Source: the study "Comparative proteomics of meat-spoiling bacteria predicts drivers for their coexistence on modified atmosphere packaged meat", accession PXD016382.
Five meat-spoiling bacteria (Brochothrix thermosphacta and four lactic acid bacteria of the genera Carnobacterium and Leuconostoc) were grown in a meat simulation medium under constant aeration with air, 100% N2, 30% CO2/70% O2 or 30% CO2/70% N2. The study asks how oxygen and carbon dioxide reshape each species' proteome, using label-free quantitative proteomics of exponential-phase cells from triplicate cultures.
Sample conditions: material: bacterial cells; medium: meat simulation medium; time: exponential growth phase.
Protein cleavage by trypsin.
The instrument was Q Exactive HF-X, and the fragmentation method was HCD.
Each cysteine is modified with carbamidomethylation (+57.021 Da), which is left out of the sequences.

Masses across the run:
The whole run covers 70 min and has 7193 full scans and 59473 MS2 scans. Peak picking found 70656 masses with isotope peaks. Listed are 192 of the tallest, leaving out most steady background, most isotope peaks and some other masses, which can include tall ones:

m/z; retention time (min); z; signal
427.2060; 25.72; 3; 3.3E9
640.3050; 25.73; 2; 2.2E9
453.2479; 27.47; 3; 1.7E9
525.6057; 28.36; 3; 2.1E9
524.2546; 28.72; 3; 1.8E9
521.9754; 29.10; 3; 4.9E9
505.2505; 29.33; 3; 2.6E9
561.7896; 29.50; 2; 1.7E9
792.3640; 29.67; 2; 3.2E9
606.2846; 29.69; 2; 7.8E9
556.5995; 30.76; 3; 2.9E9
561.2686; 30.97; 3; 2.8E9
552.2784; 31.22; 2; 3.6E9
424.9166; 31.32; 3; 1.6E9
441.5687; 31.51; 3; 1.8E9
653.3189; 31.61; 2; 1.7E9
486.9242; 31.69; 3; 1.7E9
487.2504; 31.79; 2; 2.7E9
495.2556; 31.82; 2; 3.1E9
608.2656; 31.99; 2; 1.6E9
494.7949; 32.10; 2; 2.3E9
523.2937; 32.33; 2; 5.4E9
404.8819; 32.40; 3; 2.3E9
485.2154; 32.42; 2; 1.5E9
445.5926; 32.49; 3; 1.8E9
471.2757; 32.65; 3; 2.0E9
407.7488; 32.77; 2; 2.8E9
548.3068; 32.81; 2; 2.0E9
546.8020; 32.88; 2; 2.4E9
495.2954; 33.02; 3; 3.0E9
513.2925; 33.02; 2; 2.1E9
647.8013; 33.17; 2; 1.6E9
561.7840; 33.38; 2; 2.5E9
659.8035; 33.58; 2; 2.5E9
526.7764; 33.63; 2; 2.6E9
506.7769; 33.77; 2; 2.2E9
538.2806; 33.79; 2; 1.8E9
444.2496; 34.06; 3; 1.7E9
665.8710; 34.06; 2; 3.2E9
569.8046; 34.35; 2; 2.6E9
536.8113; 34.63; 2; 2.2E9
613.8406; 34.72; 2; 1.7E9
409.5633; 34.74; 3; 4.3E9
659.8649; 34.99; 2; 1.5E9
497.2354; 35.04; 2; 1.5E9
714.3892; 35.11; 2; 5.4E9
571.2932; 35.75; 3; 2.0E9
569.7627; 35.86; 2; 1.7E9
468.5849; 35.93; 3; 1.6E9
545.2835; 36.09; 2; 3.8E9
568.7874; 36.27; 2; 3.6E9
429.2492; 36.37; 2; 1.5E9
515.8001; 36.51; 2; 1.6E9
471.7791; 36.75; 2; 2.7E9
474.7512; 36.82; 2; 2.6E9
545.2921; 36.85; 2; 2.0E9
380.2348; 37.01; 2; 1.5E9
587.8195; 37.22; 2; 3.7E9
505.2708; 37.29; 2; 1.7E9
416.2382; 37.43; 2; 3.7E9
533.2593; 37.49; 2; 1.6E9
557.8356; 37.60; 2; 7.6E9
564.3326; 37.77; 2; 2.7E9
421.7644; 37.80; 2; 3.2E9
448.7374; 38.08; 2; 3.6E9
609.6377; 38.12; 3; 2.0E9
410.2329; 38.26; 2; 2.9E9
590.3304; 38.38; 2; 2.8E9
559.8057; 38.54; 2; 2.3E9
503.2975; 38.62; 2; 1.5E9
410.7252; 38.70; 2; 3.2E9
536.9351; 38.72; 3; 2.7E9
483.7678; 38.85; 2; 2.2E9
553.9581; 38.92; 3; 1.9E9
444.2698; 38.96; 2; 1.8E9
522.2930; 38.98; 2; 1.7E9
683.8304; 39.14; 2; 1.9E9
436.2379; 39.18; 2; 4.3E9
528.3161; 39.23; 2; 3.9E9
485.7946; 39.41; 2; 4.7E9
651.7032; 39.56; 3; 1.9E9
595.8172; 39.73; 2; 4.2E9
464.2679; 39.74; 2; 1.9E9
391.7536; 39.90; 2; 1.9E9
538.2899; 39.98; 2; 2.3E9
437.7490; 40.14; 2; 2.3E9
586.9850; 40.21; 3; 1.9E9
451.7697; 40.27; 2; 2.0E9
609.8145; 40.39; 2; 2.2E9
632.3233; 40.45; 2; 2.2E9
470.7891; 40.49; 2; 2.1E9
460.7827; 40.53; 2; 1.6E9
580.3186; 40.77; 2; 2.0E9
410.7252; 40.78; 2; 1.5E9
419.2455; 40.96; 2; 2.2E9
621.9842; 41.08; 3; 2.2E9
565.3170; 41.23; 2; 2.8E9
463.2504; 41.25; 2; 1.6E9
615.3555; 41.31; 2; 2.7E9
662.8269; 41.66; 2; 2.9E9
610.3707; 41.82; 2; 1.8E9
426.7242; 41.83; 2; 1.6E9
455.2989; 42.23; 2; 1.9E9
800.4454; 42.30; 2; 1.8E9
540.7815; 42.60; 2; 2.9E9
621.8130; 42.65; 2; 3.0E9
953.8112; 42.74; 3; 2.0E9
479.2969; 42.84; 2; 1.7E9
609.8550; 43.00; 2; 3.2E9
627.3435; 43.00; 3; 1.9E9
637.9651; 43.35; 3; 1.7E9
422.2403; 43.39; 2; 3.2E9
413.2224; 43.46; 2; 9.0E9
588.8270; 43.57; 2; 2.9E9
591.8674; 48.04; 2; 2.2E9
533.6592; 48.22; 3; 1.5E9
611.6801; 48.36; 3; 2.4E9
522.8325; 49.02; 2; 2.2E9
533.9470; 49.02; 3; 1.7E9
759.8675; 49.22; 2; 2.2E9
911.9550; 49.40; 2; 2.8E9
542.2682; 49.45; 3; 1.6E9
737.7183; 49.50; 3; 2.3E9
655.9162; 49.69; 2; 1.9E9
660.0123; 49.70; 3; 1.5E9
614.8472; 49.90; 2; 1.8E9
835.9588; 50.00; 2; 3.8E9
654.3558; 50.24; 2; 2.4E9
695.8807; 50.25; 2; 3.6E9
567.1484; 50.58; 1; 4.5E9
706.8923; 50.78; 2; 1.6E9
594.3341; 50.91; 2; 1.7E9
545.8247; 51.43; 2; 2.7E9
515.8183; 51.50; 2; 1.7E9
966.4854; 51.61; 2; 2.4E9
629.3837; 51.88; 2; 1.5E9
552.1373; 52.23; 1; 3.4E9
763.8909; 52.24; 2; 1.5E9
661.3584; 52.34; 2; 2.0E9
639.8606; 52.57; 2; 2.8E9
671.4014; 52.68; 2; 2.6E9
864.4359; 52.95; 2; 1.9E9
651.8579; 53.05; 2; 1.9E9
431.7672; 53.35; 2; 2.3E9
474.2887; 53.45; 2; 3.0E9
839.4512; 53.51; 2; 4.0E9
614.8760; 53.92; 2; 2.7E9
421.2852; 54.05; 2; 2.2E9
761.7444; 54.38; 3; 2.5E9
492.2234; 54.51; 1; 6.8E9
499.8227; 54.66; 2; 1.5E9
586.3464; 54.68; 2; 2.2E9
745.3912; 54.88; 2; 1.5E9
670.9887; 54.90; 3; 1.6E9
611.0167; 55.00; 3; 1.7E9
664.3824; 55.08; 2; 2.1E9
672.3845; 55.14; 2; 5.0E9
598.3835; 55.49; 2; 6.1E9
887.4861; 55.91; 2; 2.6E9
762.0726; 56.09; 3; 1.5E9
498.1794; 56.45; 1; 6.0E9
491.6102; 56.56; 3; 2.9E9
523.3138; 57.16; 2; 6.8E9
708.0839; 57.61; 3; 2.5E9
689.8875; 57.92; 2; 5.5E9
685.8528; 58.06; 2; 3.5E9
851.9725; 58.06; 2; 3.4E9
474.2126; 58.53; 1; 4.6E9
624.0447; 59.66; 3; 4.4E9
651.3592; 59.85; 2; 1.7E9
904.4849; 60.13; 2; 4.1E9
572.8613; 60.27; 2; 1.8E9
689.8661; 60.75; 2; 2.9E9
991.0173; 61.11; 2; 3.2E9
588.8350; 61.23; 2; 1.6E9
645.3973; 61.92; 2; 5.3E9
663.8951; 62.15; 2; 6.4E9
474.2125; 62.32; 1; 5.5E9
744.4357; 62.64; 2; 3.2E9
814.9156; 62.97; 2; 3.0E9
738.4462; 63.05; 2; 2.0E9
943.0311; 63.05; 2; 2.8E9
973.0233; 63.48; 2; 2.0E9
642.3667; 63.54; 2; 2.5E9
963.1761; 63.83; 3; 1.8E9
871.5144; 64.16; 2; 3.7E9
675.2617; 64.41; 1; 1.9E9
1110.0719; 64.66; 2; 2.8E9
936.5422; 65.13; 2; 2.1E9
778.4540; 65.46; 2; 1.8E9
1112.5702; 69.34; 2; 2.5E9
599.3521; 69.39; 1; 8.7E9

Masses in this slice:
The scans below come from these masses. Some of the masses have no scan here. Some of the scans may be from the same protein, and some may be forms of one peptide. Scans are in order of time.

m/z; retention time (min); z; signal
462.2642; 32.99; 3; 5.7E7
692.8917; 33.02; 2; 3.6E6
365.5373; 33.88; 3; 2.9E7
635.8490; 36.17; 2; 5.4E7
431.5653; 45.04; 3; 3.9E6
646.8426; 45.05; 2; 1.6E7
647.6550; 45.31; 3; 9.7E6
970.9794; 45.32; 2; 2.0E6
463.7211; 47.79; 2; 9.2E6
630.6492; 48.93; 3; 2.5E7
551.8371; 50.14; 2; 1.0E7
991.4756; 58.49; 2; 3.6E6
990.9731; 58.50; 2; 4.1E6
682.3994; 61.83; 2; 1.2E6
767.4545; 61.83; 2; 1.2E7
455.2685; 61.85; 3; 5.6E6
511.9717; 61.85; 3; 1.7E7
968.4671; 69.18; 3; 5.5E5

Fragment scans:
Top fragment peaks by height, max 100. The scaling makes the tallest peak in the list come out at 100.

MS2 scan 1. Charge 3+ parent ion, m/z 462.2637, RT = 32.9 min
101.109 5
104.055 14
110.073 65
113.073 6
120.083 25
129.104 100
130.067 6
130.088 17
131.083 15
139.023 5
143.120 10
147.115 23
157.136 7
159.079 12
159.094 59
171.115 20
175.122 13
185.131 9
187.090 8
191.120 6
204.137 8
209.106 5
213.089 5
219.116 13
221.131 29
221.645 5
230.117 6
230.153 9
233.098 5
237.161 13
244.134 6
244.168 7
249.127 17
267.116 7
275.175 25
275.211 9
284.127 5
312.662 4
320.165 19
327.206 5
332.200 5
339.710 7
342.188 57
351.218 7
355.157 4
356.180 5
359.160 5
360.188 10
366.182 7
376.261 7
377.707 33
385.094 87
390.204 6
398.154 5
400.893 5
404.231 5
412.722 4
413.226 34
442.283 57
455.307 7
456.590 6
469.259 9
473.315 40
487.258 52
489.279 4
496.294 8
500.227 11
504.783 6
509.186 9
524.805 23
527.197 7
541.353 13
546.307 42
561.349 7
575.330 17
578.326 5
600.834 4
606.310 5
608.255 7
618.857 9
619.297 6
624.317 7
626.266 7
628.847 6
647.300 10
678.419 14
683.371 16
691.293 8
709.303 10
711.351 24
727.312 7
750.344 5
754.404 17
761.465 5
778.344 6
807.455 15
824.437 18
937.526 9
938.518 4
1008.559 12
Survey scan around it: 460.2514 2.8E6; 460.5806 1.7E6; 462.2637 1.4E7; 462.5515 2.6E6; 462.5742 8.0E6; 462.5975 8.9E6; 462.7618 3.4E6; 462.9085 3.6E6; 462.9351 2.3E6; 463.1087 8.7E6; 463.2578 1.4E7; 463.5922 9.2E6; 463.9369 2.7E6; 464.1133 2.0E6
Interpreted peaks:
- 129.104: y1-H2O
- 110.073: immonium H
- 487.258: y5
- 275.175: y3
- 120.083: immonium F
- 711.351: y7
- 147.115: y1
- 320.165: internal TFA
- 824.437: y8
- 130.088: y1-NH3
- 1008.559: y10
- 937.526: y9
- 230.153: b2
- 204.137: y2
- 187.090: y4-NH3++
- 561.349: b5
- 624.317: y6
- 456.590: precursor-NH3+++
- 628.847: y12++
- 390.204: y4
- 244.134: y5++
- 504.783: y10++
- 356.180: y7++
- 101.109: a1
- 332.200: internal FAI
- 284.127: internal PDA
- 606.310: y6-H2O
- 761.465: b7
- 412.722: y8++
- 312.662: y6++
Top hit: KTFAIISHPDAGK
Est. probability: 99%
Alternatives: -
Source protein: Peptide chain release factor 3 (prfC, A0A2R7ZZD4)

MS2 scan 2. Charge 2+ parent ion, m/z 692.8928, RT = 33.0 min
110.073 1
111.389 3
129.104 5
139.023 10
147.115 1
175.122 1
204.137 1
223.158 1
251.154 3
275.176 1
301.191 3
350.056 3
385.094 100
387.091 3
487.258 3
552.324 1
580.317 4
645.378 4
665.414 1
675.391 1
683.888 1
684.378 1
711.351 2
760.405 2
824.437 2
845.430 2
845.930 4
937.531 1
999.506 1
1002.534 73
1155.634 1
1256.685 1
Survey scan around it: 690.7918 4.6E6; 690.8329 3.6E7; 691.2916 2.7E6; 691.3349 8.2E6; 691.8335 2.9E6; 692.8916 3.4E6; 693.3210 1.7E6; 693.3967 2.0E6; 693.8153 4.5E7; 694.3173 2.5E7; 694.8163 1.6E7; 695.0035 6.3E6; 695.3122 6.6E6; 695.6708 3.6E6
The same neutral mass as scan 1, in a different charge state and at about the same time. Shared peaks include that scan's y1, y2, y3, y5, y7, y8 and y9.
Interpreted peaks:
- 129.104: y1-H2O
- 487.258: y5
- 824.437: y8
- 711.351: y7
- 1155.634: y11
- 110.073: immonium H
- 147.115: y1
- 275.176: y3
- 1256.685: y12
- 937.531: y9
- 204.137: y2
- 683.888: precursor-H2O++
- 684.378: precursor-NH3++
Top hit: KTFAIISHPDAGK
Est. probability: 90%
Alternatives: -
Source protein: Peptide chain release factor 3 (prfC, A0A2R7ZZD4)

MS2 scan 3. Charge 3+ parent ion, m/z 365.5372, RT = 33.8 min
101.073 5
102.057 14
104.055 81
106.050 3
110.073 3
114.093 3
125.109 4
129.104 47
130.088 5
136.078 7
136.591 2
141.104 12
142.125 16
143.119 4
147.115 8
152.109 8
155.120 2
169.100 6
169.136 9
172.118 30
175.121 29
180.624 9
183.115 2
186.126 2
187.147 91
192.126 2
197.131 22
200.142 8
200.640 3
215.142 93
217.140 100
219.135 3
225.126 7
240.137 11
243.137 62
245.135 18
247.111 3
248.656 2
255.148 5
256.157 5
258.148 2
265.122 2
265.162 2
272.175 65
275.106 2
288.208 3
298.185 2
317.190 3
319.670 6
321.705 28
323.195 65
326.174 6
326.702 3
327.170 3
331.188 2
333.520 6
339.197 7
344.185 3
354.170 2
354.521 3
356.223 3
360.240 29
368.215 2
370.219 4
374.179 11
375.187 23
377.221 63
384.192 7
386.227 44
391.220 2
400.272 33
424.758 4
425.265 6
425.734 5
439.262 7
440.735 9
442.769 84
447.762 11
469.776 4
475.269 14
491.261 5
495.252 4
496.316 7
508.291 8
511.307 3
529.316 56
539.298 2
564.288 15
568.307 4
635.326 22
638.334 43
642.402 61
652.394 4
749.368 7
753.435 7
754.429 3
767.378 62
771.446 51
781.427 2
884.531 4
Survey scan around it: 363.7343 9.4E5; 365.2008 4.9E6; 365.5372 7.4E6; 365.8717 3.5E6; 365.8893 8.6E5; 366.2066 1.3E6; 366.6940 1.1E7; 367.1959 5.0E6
Interpreted peaks:
- 215.142: b2
- 187.147: a2
- 767.378: y6
- 638.334: y5
- 360.240: y3
- 175.121: y1
- 375.187: y6-H2O++
- 197.131: b2-H2O
- 102.057: immonium E
- 475.269: y4
- 440.735: y7++
- 180.624: y3++
- 136.078: immonium Y
- 749.368: y6-H2O
- 384.192: y6++
- 439.262: b4-H2O
- 319.670: y5++
- 326.174: internal TIE-H2O
- 491.261: y8++
- 344.185: internal TIE
Top hit: LTIEYDGKR
Est. probability: 98%
Alternatives: -
Source protein: tRNA pseudouridine synthase A (truA, A0A4R9CI54)

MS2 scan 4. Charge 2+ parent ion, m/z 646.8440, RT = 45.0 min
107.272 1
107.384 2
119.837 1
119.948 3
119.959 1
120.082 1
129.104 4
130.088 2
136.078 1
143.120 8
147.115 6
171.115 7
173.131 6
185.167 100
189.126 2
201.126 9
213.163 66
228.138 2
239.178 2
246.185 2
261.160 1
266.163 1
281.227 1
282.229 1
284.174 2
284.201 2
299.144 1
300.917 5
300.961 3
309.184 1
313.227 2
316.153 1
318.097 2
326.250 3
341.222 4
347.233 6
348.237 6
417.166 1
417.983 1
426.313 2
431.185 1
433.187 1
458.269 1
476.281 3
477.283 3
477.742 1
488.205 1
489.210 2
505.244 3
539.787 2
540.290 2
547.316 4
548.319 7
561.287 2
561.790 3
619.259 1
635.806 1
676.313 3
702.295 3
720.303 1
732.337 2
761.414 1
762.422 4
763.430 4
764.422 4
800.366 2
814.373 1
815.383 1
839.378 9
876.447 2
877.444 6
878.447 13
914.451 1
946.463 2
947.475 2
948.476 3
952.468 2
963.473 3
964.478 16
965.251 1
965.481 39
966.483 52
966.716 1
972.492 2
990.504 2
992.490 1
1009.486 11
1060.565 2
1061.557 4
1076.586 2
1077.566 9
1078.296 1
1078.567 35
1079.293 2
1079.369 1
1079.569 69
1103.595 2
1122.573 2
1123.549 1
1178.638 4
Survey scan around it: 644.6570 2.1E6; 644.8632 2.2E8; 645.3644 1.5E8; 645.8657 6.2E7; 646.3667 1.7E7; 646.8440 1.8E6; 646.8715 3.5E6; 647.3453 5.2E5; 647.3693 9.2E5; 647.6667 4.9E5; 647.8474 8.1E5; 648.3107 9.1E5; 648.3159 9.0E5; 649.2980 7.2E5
Interpreted peaks:
- 1009.486: y8
- 839.378: y6
- 143.120: a2
- 171.115: b2
- 147.115: y1
- 129.104: y1-H2O
- 341.222: b4
- 561.790: y9++
- 676.313: y5
- 505.244: y8++
- 952.468: y7
- 1122.573: y9
- 130.088: y1-NH3
- 284.201: b3
- 284.174: y2
- 313.227: a4
- 561.287: y4
- 266.163: y2-H2O
- 992.490: b9-NH3
- 136.078: immonium Y
Top hit: GLLGLYDNYHK
Est. probability: 90%
Alternatives: -
Source protein: Peptide chain release factor 3 (prfC, A0A2R7ZZD4)

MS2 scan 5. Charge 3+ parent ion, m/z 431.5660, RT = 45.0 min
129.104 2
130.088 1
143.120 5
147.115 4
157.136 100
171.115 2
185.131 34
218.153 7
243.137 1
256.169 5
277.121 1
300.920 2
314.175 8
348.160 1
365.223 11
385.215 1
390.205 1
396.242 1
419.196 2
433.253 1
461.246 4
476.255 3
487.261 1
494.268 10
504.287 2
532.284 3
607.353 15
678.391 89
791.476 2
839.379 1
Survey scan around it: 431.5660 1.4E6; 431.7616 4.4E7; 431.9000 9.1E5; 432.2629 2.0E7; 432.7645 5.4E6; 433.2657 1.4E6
Same neutral mass as scan 4, in a different charge state and at about the same time. The peaks in common include that scan's b2, y1 and y6.
Interpreted peaks:
- 143.120: a2
- 147.115: y1
- 129.104: y1-H2O
- 171.115: b2
- 839.379: y6
- 130.088: y1-NH3
Top hit: GLLGLYDNYHK
Est. probability: 90%
Alternatives: -
Source protein: Peptide chain release factor 3 (prfC, A0A2R7ZZD4)

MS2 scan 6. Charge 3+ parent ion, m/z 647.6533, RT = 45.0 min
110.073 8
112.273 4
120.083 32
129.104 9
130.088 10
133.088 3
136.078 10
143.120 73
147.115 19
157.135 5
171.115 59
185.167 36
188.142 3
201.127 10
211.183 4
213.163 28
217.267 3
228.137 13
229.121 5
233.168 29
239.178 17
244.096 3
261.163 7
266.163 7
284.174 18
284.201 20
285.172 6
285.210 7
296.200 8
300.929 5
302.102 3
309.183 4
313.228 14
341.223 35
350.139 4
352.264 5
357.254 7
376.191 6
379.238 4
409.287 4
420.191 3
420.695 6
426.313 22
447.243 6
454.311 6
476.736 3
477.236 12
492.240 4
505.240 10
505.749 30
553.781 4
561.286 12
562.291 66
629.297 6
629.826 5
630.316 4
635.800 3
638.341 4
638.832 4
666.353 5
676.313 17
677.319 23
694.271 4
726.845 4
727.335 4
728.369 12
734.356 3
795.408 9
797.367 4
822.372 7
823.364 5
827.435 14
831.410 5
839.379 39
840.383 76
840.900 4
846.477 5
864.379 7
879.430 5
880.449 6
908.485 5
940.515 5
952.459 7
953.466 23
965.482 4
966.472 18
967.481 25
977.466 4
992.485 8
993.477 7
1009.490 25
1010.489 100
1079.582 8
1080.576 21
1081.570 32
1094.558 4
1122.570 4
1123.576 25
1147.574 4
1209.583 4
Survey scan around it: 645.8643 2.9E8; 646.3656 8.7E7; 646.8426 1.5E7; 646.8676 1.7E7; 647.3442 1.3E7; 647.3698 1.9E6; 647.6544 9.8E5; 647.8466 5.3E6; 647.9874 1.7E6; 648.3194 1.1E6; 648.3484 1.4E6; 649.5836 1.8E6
Interpreted peaks:
- 120.083: immonium F
- 233.168: a2
- 147.115: y1
- 130.088: y1-NH3
- 795.408: y7
- 129.104: y1-H2O
- 110.073: immonium H
- 261.163: b2
- 357.254: y3
- 376.191: b3
- 908.485: y8
- 840.900: y15++
- 1209.583: y11
- 726.845: y13++
- 1094.558: y10
Top hit: FIDLNEDGEIEGDHPIK
Est. probability: 90%
Alternatives: -
Source protein: Peptide chain release factor 3 (prfC, A0A2R7ZZD4)
Likely co-fragmented peptide: GLLGLYDNYHK/2 at m/z 646.84, with b2 171.115, y2 284.174, b3 284.201, b4 341.223, y3 447.243, b5 454.311, y4 561.286, y5 676.313, y6 839.379, y7 952.459, y8 1009.490, y9 1122.570

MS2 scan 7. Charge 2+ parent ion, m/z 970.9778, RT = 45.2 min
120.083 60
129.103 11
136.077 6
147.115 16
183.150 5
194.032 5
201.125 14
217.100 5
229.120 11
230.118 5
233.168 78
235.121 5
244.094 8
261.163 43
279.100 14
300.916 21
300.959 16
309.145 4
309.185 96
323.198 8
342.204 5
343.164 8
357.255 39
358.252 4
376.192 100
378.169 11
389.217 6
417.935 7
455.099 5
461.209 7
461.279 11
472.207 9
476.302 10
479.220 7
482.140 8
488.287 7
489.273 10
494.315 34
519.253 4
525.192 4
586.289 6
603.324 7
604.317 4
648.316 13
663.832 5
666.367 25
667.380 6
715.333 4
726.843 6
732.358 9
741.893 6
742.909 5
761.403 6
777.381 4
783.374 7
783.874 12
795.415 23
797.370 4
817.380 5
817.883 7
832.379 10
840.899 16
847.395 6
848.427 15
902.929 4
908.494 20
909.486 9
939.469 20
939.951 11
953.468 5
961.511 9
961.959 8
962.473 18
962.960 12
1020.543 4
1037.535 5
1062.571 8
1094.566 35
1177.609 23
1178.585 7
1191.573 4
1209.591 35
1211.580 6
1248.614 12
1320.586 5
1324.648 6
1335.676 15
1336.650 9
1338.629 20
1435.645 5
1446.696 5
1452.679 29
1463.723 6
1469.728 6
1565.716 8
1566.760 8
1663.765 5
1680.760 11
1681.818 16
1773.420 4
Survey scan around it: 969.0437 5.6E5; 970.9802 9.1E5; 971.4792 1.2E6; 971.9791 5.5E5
The same neutral mass as scan 6, in a different charge state and at about the same time. Recurring here: that scan's y1, y3, y7, y8, y10, y11, y13++ and y15++.
Interpreted peaks:
- 376.192: b3
- 233.168: a2
- 120.083: immonium F
- 261.163: b2
- 357.255: y3
- 1094.566: y10
- 1209.591: y11
- 494.315: y4
- 1452.679: y13
- 666.367: y6
- 795.415: y7
- 1338.629: y12
- 908.494: y8
- 962.473: precursor-NH3++
- 147.115: y1
- 840.899: y15++
- 201.125: internal ID-CO
- 783.874: y14++ M+1
- 461.279: a4
- 229.120: internal ID
- 129.103: y1-H2O
- 476.302: y4-H2O
- 832.379: b15-H2O++
- 489.273: b4
- 732.358: b6
- 472.207: internal DLNE
- 244.094: internal NE
- 961.959: precursor-H2O++
- 343.164: internal DLN
- 603.324: b5
- 783.374: y14++
- 586.289: b5-NH3
- 847.395: b7
- 726.843: y13++
- 235.121: internal HP
- 1037.535: y9
- 1663.765: y15-NH3
- 342.204: internal IDL
- 1435.645: y13-NH3
- 1191.573: y11-H2O
- 715.333: b6-NH3
Top hit: FIDLNEDGEIEGDHPIK
Est. probability: 99%
Alternatives: -
Source protein: Peptide chain release factor 3 (prfC, A0A2R7ZZD4)

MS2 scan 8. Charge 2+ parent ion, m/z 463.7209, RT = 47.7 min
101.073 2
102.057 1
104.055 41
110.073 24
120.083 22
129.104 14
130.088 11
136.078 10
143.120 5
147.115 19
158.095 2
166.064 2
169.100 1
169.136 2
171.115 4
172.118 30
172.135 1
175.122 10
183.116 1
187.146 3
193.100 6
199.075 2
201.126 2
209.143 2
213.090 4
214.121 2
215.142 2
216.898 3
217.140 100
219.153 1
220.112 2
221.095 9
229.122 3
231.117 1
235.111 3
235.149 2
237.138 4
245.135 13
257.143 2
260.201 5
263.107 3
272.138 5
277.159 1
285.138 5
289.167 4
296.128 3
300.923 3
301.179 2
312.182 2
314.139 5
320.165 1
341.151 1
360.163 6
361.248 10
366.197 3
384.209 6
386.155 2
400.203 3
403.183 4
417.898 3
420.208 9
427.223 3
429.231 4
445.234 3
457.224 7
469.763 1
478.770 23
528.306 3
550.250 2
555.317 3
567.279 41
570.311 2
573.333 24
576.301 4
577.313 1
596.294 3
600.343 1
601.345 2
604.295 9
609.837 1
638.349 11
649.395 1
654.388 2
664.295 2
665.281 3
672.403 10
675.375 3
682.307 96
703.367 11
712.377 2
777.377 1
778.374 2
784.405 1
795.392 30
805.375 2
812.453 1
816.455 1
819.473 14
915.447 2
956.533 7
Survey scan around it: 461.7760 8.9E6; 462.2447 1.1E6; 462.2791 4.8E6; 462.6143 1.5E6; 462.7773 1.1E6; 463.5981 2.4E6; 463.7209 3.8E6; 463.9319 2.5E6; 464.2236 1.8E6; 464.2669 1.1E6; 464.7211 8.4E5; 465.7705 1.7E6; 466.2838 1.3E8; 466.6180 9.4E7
Interpreted peaks:
- 217.140: a2
- 682.307: y5
- 567.279: y4
- 104.055: immonium M
- 795.392: y6
- 120.083: immonium F
- 245.135: b2
- 175.122: y1
- 420.208: y3
- 360.163: b3
- 272.138: y2-NH3
- 289.167: y2
- 403.183: y3-NH3
- 665.281: y5-NH3
- 235.111: internal DF-CO
- 229.122: internal LD
- 263.107: internal DF
- 664.295: y5-H2O
- 201.126: internal LD-CO
- 550.250: y4-NH3
- 158.095: y1-NH3
- 777.377: y6-H2O
Top hit: MLDFMNR
Est. probability: 99%
Alternatives: -
Source protein: tRNA pseudouridine synthase A (truA, A0A4R9CI54)
Likely co-fragmented peptide: IGYVHFVPDTLK/3 at m/z 463.60, with y1 147.115, b2 171.115, y2 260.201, y3 361.248, b5 570.311, y5 573.333, y6 672.403, b7 816.455, y7 819.473, y8 956.533

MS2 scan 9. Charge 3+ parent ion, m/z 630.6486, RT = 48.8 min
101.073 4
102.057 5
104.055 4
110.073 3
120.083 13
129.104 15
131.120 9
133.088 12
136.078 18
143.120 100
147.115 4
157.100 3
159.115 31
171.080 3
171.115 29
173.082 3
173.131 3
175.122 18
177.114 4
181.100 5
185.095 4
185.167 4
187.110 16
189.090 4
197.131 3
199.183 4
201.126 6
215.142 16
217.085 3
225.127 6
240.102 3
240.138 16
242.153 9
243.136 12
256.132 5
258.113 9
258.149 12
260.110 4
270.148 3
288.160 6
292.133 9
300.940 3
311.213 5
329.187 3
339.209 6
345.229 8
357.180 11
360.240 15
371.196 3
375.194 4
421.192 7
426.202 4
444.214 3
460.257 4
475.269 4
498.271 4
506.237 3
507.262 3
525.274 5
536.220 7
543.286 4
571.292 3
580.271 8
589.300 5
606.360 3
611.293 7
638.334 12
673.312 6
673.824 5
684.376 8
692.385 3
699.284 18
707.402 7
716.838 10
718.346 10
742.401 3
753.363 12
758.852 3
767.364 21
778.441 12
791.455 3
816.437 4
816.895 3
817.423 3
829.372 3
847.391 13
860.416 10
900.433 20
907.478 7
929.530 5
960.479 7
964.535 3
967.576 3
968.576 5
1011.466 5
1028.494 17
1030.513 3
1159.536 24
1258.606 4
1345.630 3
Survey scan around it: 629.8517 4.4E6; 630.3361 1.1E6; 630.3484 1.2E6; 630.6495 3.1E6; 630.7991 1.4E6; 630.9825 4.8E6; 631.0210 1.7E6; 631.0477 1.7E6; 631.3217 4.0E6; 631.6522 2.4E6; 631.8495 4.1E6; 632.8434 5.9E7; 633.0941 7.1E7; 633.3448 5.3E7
Interpreted peaks:
- 143.120: a2
- 159.115: internal SV-CO
- 171.115: b2
- 1159.536: y9
- 767.364: y13++
- 900.433: y7
- 136.078: immonium Y
- 175.122: y1
- 1028.494: y8
- 187.110: internal SV
- 240.138: b3-H2O
- 360.240: y3
- 120.083: immonium F
- 258.149: b3
- 753.363: y6
- 638.334: y5
- 860.416: y15++
- 716.838: y12++
- 580.271: y9++
- 339.209: b4-H2O
- 201.126: internal IS
- 288.160: internal SVT
- 1011.466: y8-NH3
- 104.055: immonium M
- 1258.606: y10
- 260.110: internal MQ
- 475.269: y4
- 375.194: internal SVTS
- 189.090: internal TS
- 101.073: immonium Q
- 1345.630: y11
- 506.237: y8-NH3++
- 270.148: internal SVT-H2O
- 171.080: internal TS-H2O
- 816.895: y14++
- 758.852: y13-NH3++
- 173.131: internal IS-CO
Top hit: GISVTSSVMQFDYDGKR
Est. probability: 99%
Alternatives: -
Source protein: Peptide chain release factor 3 (prfC, A0A2R7ZZD4)

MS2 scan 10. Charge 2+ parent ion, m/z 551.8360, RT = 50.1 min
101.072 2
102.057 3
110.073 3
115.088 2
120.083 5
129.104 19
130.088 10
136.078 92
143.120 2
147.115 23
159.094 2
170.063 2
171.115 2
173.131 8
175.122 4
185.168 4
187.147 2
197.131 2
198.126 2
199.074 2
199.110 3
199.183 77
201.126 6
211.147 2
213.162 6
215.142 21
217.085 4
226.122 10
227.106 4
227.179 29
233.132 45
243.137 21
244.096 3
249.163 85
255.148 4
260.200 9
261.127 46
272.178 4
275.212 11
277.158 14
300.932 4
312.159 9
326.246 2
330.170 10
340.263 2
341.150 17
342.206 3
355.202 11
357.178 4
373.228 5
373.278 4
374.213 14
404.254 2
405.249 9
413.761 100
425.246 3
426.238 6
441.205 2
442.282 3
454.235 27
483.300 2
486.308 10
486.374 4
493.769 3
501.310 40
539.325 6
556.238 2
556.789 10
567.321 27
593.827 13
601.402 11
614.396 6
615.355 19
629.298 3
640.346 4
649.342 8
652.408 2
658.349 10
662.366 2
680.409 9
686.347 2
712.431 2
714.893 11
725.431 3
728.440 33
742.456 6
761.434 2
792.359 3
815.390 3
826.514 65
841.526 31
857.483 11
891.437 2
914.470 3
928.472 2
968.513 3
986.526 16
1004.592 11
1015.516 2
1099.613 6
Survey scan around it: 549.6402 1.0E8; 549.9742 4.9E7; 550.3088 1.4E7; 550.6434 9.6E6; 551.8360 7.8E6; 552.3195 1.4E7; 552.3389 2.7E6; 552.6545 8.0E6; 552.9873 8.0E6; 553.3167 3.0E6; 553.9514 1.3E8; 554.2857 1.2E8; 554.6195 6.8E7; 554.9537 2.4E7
Interpreted peaks:
- 413.761: y7++
- 136.078: immonium Y
- 249.163: a2
- 826.514: y7
- 454.235: internal LPQD
- 567.321: internal PQDII
- 147.115: y1
- 129.104: y1-H2O
- 341.150: internal PQD
- 277.158: b2
- 374.213: b3
- 601.402: y5
- 130.088: y1-NH3
- 260.200: y2
- 680.409: internal PQDIII
- 405.249: y7-NH3++
- 486.374: y4
- 342.206: internal DII
- 712.431: y6-NH3
- 101.072: immonium Q
- 340.263: internal III
Top hit: YLPQDIIIK
Est. probability: 99%
Alternatives: -
Source protein: tRNA pseudouridine synthase A (truA, A0A4R9CI54)

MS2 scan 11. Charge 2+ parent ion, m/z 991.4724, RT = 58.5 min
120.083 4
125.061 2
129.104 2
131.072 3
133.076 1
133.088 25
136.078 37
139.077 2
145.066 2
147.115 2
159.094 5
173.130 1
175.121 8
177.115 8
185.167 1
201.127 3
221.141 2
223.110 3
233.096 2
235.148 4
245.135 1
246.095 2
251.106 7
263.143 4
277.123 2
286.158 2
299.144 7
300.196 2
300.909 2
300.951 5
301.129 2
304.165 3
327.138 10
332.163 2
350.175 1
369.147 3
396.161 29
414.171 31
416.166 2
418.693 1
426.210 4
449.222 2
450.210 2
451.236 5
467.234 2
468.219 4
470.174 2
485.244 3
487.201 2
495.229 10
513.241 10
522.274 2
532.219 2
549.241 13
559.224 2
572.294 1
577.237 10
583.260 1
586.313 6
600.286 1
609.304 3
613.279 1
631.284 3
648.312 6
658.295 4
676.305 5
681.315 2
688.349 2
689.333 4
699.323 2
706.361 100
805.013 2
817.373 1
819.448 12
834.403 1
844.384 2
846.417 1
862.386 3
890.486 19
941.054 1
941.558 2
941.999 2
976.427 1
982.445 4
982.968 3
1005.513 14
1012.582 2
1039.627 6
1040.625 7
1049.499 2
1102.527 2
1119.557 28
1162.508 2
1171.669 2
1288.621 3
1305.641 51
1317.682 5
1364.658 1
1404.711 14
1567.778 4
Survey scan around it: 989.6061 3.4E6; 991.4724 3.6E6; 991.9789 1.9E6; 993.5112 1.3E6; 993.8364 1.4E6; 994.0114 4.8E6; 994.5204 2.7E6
Interpreted peaks:
- 706.361: y6
- 1305.641: y11
- 136.078: immonium Y
- 414.171: b3
- 396.161: b3-H2O
- 1119.557: y10
- 890.486: y8
- 1404.711: y12
- 1005.513: y9
- 549.241: a4
- 819.448: y7
- 577.237: b4
- 513.241: internal SYYV
- 327.138: internal YY
- 175.121: y1
- 251.106: b2
- 299.144: internal YY-CO
- 648.312: a5
- 676.305: b5
- 451.236: y3
- 159.094: immonium W
- 426.210: internal YYV
- 120.083: immonium F
- 235.148: internal YV-CO
- 658.295: b5-H2O
- 263.143: internal YV
- 1567.778: y13
- 689.333: y6-NH3
- 609.304: y5
- 223.110: a2
- 862.386: b6
- 304.165: y2
- 1288.621: y11-NH3
- 233.096: b2-H2O
- 487.201: internal WNDA
- 688.349: y6-H2O
- 286.158: y2-H2O
- 522.274: y4
- 1102.527: y10-NH3
- 1162.508: b9
- 844.384: b6-H2O
- 277.123: internal FE
- 559.224: b4-H2O
- 449.222: internal YVW
- 976.427: b7
Top hit: YSYYVWNDAIPSAFER selected as M+1
Est. probability: 99%
Alternatives: -
Source protein: tRNA pseudouridine synthase A (truA, A0A4R9CI54)

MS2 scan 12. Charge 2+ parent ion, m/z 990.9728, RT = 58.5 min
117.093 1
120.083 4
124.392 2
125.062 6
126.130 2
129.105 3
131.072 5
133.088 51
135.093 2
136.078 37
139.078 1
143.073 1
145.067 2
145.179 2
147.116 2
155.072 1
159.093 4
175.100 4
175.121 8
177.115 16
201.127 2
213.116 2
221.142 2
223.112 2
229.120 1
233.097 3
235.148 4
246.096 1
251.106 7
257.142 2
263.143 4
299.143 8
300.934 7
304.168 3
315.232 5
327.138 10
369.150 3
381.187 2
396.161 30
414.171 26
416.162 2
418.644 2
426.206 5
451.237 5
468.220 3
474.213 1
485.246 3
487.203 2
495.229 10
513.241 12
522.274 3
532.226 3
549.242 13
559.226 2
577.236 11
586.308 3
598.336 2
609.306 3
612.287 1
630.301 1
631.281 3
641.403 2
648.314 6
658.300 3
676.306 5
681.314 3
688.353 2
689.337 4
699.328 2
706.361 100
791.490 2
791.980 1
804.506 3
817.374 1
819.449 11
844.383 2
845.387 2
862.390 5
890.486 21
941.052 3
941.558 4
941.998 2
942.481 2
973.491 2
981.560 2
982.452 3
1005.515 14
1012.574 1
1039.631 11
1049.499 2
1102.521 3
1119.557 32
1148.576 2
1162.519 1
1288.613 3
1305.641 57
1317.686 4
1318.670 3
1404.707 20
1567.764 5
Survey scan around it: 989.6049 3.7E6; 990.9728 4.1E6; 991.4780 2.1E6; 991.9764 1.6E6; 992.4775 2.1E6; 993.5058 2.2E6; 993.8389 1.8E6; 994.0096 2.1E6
Interpreted peaks:
- 706.361: y6
- 1305.641: y11
- 136.078: immonium Y
- 1119.557: y10
- 396.161: b3-H2O
- 414.171: b3
- 890.486: y8
- 1404.707: y12
- 1005.515: y9
- 549.242: a4
- 513.241: internal SYYV
- 819.449: y7
- 577.236: b4
- 327.138: internal YY
- 299.143: internal YY-CO
- 175.121: y1
- 251.106: b2
- 648.314: a5
- 451.237: y3
- 676.306: b5
- 426.206: internal YYV
- 1567.764: y13
- 862.390: b6
- 263.143: internal YV
- 689.337: y6-NH3
- 120.083: immonium F
- 159.093: immonium W
- 235.148: internal YV-CO
- 609.306: y5
- 304.168: y2
- 1288.613: y11-NH3
- 658.300: b5-H2O
- 982.452: precursor-NH3++
- 522.274: y4
- 233.097: b2-H2O
- 223.112: a2
- 559.226: b4-H2O
- 487.203: internal WNDA
- 844.383: b6-H2O
- 688.353: y6-H2O
- 416.162: internal WND
- 612.287: internal YYVW
Top hit: YSYYVWNDAIPSAFER
Est. probability: 99%
Alternatives: -
Source protein: tRNA pseudouridine synthase A (truA, A0A4R9CI54)

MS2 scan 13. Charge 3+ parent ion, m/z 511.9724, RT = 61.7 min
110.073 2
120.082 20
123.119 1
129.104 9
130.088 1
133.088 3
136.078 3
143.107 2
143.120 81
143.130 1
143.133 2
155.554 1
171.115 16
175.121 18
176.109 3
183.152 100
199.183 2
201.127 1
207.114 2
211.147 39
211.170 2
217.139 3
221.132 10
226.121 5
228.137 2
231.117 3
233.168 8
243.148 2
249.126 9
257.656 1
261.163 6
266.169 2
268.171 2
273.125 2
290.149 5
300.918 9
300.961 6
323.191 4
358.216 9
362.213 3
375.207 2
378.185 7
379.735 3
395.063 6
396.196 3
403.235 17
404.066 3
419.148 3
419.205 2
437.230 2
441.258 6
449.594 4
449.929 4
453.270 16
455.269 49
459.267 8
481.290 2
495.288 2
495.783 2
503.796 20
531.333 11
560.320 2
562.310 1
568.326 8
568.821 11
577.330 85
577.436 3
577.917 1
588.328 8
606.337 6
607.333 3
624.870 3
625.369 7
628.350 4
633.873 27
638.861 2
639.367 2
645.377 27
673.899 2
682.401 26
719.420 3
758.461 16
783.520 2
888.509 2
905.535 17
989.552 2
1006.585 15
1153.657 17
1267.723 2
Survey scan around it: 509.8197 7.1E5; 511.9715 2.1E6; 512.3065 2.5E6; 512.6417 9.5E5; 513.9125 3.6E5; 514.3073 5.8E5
Interpreted peaks:
- 183.152: internal IP-CO
- 577.330: y9++
- 143.120: a2
- 455.269: y11+++
- 211.147: internal IP
- 633.873: y10++
- 645.377: y5
- 682.401: y11++
- 503.796: y8++
- 120.082: immonium F
- 175.121: y1
- 403.235: y3
- 1153.657: y9
- 905.535: y7
- 453.270: y7++
- 758.461: y6
- 171.115: b2
- 1006.585: y8
- 568.821: y9-NH3++
- 531.333: y4
- 221.132: internal FT-CO
- 358.216: internal PIF
- 249.126: internal FT
- 459.267: internal PIFT
- 568.326: y9-H2O++
- 233.168: internal IF-CO
- 378.185: internal FTF-H2O
- 606.337: internal PIFTF
- 261.163: internal IF
- 290.149: y2
- 628.350: y5-NH3
- 323.191: y5++
- 231.117: internal FT-H2O
- 379.735: y6++
- 362.213: internal IFT
- 719.420: internal PIFTFI
- 624.870: y10-H2O++
- 396.196: internal FTF
- 888.509: y7-NH3
- 243.148: internal NK
- 273.125: y2-NH3
- 989.552: y8-NH3
- 228.137: internal IN
- 268.171: b3
- 266.169: y4++
- 375.207: internal FIN
- 257.656: y4-NH3++
Top hit: GIPIFTFINKLDR
Est. probability: 99%
Alternatives: -
Source protein: Peptide chain release factor 3 (prfC, A0A2R7ZZD4)

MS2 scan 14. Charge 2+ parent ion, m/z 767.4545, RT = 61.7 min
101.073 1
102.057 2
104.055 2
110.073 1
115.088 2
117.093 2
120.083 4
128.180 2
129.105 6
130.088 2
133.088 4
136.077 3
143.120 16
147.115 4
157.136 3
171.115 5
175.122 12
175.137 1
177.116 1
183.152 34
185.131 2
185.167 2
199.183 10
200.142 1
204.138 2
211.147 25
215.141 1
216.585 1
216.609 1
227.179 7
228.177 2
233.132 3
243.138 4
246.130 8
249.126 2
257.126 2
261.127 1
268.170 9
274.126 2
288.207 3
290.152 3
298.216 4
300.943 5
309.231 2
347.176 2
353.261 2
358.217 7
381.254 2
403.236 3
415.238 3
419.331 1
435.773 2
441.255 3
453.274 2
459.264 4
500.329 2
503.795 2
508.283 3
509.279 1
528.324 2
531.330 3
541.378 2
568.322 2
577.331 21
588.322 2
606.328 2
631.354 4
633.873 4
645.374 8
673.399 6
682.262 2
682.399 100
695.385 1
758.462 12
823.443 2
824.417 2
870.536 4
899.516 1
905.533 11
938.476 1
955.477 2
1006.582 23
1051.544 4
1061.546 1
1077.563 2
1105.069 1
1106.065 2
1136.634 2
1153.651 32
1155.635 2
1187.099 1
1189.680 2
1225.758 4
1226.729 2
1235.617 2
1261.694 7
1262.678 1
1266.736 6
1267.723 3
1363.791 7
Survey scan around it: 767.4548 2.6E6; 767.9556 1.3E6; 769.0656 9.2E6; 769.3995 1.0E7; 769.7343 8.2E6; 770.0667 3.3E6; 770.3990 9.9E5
The same neutral mass as scan 13, at another charge and at about the same time. The peaks in common include that scan's y7, y7++, y8, y8++, y9, y9++, y10++ and y11++.
Interpreted peaks:
- 682.399: y11++
- 183.152: internal IP-CO
- 1153.651: y9
- 211.147: internal IP
- 1006.582: y8
- 577.331: y9++
- 143.120: a2
- 175.122: y1
- 758.462: y6
- 905.533: y7
- 268.170: b3
- 645.374: y5
- 358.217: internal PIF
- 1363.791: y11
- 673.399: y11-H2O++
- 1266.736: y10
- 171.115: b2
- 120.083: immonium F
- 633.873: y10++
- 459.264: internal PIFT
- 403.236: y3
- 290.152: y2
- 531.330: y4
- 381.254: b4
- 249.126: internal FT
- 568.322: y9-H2O++
- 1136.634: y9-NH3
- 500.329: a5
- 528.324: b5
- 503.795: y8++
- 453.274: y7++
- 353.261: a4
- 509.279: internal IFTF
Top hit: GIPIFTFINKLDR
Est. probability: 99%
Alternatives: -
Source protein: Peptide chain release factor 3 (prfC, A0A2R7ZZD4)

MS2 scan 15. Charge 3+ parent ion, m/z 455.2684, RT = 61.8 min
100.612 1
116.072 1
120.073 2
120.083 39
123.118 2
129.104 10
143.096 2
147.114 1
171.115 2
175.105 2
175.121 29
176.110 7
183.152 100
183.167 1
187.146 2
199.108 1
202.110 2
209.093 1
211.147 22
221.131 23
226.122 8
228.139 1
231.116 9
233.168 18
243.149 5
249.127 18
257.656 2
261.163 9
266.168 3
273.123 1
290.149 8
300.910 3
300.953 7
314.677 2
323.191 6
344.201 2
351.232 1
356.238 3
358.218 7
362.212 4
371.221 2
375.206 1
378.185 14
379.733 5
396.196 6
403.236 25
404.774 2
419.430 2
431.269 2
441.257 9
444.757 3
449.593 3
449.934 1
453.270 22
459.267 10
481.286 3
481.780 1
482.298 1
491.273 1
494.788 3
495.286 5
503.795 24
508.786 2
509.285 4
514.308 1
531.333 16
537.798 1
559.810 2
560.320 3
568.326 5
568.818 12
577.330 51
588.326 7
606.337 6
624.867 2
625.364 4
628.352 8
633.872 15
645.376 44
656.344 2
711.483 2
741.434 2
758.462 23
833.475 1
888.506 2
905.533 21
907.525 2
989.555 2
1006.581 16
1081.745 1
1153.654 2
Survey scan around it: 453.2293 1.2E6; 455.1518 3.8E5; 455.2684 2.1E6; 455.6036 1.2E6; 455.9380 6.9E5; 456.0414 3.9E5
Relative to scan 14, the neutral mass is about 170.11 Da lighter. The two peak together, so the shorter may have broken off the longer in the ion source. Recurring here: that scan's y6, y7, y7++, y8, y8++, y9, y9++ and y10++. Shifted by that mass: that scan's b4 to 211.147 (b2 here), b5 to 358.218 (b3 here).
Interpreted peaks:
- 183.152: a2
- 577.330: y9++
- 645.376: y5
- 120.083: immonium F
- 175.121: y1
- 403.236: y3
- 503.795: y8++
- 221.131: internal FT-CO
- 758.462: y6
- 211.147: b2
- 453.270: y7++
- 905.533: y7
- 249.127: internal FT
- 233.168: internal IF-CO
- 531.333: y4
- 1006.581: y8
- 633.872: y10++
- 378.185: internal FTF-H2O
- 568.818: y9-NH3++
- 459.267: b4
- 261.163: internal IF
- 231.116: internal FT-H2O
- 441.257: b4-H2O
- 290.149: y2
- 628.352: y5-NH3
- 588.326: b5-H2O
- 358.218: b3
- 606.337: b5
- 323.191: y5++
- 396.196: internal FTF
- 568.326: y9-H2O++
- 379.733: y6++
- 243.149: internal NK
- 495.286: y8-NH3++
- 625.364: y10-NH3++
- 362.212: internal IFT
- 509.285: internal IFTF
- 494.788: y8-H2O++
- 481.286: b8++
- 449.593: precursor-NH3+++
- 444.757: y7-NH3++
- 266.168: y4++
- 257.656: y4-NH3++
- 741.434: y6-NH3
- 888.506: y7-NH3
- 344.201: internal IFT-H2O
- 1153.654: y9
- 624.867: y10-H2O++
- 371.221: y6-NH3++
- 314.677: y5-NH3++
- 431.269: a4
- 989.555: y8-NH3
- 833.475: b7
- 228.139: internal IN
- 375.206: internal FIN
- 514.308: y4-NH3
- 273.123: y2-NH3
Top hit: PIFTFINKLDR
Est. probability: 99%
Alternatives: -
Source protein: Peptide chain release factor 3 (prfC, A0A2R7ZZD4)

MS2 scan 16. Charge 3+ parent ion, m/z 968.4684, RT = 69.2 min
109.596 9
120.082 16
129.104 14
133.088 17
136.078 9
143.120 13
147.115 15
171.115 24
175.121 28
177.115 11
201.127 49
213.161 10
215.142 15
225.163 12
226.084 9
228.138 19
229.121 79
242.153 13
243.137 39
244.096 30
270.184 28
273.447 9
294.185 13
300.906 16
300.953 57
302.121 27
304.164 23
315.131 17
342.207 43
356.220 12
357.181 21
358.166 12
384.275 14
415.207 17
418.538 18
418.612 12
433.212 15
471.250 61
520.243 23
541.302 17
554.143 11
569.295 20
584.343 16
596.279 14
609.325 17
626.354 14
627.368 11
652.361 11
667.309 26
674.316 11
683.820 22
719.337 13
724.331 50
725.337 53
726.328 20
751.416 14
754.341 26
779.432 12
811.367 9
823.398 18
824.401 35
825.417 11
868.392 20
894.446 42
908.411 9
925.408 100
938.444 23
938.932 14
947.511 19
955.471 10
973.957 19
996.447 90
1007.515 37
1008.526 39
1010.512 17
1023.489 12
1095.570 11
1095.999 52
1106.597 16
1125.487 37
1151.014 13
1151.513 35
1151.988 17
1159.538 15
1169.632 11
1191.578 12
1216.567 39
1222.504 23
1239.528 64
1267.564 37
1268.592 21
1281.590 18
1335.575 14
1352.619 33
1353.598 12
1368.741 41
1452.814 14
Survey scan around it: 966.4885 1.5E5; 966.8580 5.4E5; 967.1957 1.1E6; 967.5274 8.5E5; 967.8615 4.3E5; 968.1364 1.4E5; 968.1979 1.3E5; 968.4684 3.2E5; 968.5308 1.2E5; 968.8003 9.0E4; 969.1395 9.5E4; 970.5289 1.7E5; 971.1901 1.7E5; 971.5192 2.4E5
Interpreted peaks:
- 925.408: y8
- 996.447: y9
- 1239.528: y11
- 1125.487: y10
- 1267.564: b11
- 1352.619: y12
- 175.121: y1
- 302.121: b3-H2O
- 667.309: y5
- 754.341: y6
- 1222.504: y11-NH3
- 304.164: y2
- 520.243: y4
- 357.181: internal LNE
- 868.392: y7
- 315.131: internal DQA
- 415.207: b4-H2O
- 120.082: immonium F
- 433.212: b4
- 1335.575: y12-NH3
- 596.279: b5
- 358.166: internal LED
- 1023.489: b9
- 136.078: immonium Y
Top hit: MSTLYDQALEDVALLNEAGNSFSEER selected as M+1
Est. probability: 99%
Alternatives: -
Source protein: Peptide chain release factor 3 (prfC, A0A2R7ZZD4)

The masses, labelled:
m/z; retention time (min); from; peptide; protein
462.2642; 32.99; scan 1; KTFAIISHPDAGK; prfC
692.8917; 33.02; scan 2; KTFAIISHPDAGK; prfC
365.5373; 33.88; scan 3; LTIEYDGKR; truA
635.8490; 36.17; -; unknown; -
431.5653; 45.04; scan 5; GLLGLYDNYHK; prfC
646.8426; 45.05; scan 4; GLLGLYDNYHK; prfC
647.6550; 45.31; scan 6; FIDLNEDGEIEGDHPIK; prfC
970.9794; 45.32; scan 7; FIDLNEDGEIEGDHPIK; prfC
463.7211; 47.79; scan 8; MLDFMNR; truA
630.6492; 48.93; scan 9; GISVTSSVMQFDYDGKR; prfC
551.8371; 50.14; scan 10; YLPQDIIIK; truA
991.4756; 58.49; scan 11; YSYYVWNDAIPSAFER selected as M+1; truA
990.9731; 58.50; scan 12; YSYYVWNDAIPSAFER; truA
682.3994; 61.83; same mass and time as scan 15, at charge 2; PIFTFINKLDR; prfC
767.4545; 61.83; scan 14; GIPIFTFINKLDR; prfC
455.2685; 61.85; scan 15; PIFTFINKLDR; prfC
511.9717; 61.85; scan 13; GIPIFTFINKLDR; prfC
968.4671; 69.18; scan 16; MSTLYDQALEDVALLNEAGNSFSEER selected as M+1; prfC

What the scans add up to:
- Scans 1, 2, 4, 5, 6, 7, 9, 13, 14, 15 and 16: 7 peptides of Peptide chain release factor 3 (prfC, A0A2R7ZZD4). These scans cover residues 13-25, 66-82, 133-145, 177-187 and 202-244 of its 525 residues.
- Scans 3, 8, 10, 11 and 12: 4 peptides of tRNA pseudouridine synthase A (truA, A0A4R9CI54). These scans cover residues 6-14, 76-91 and 111-126 of its 246 residues.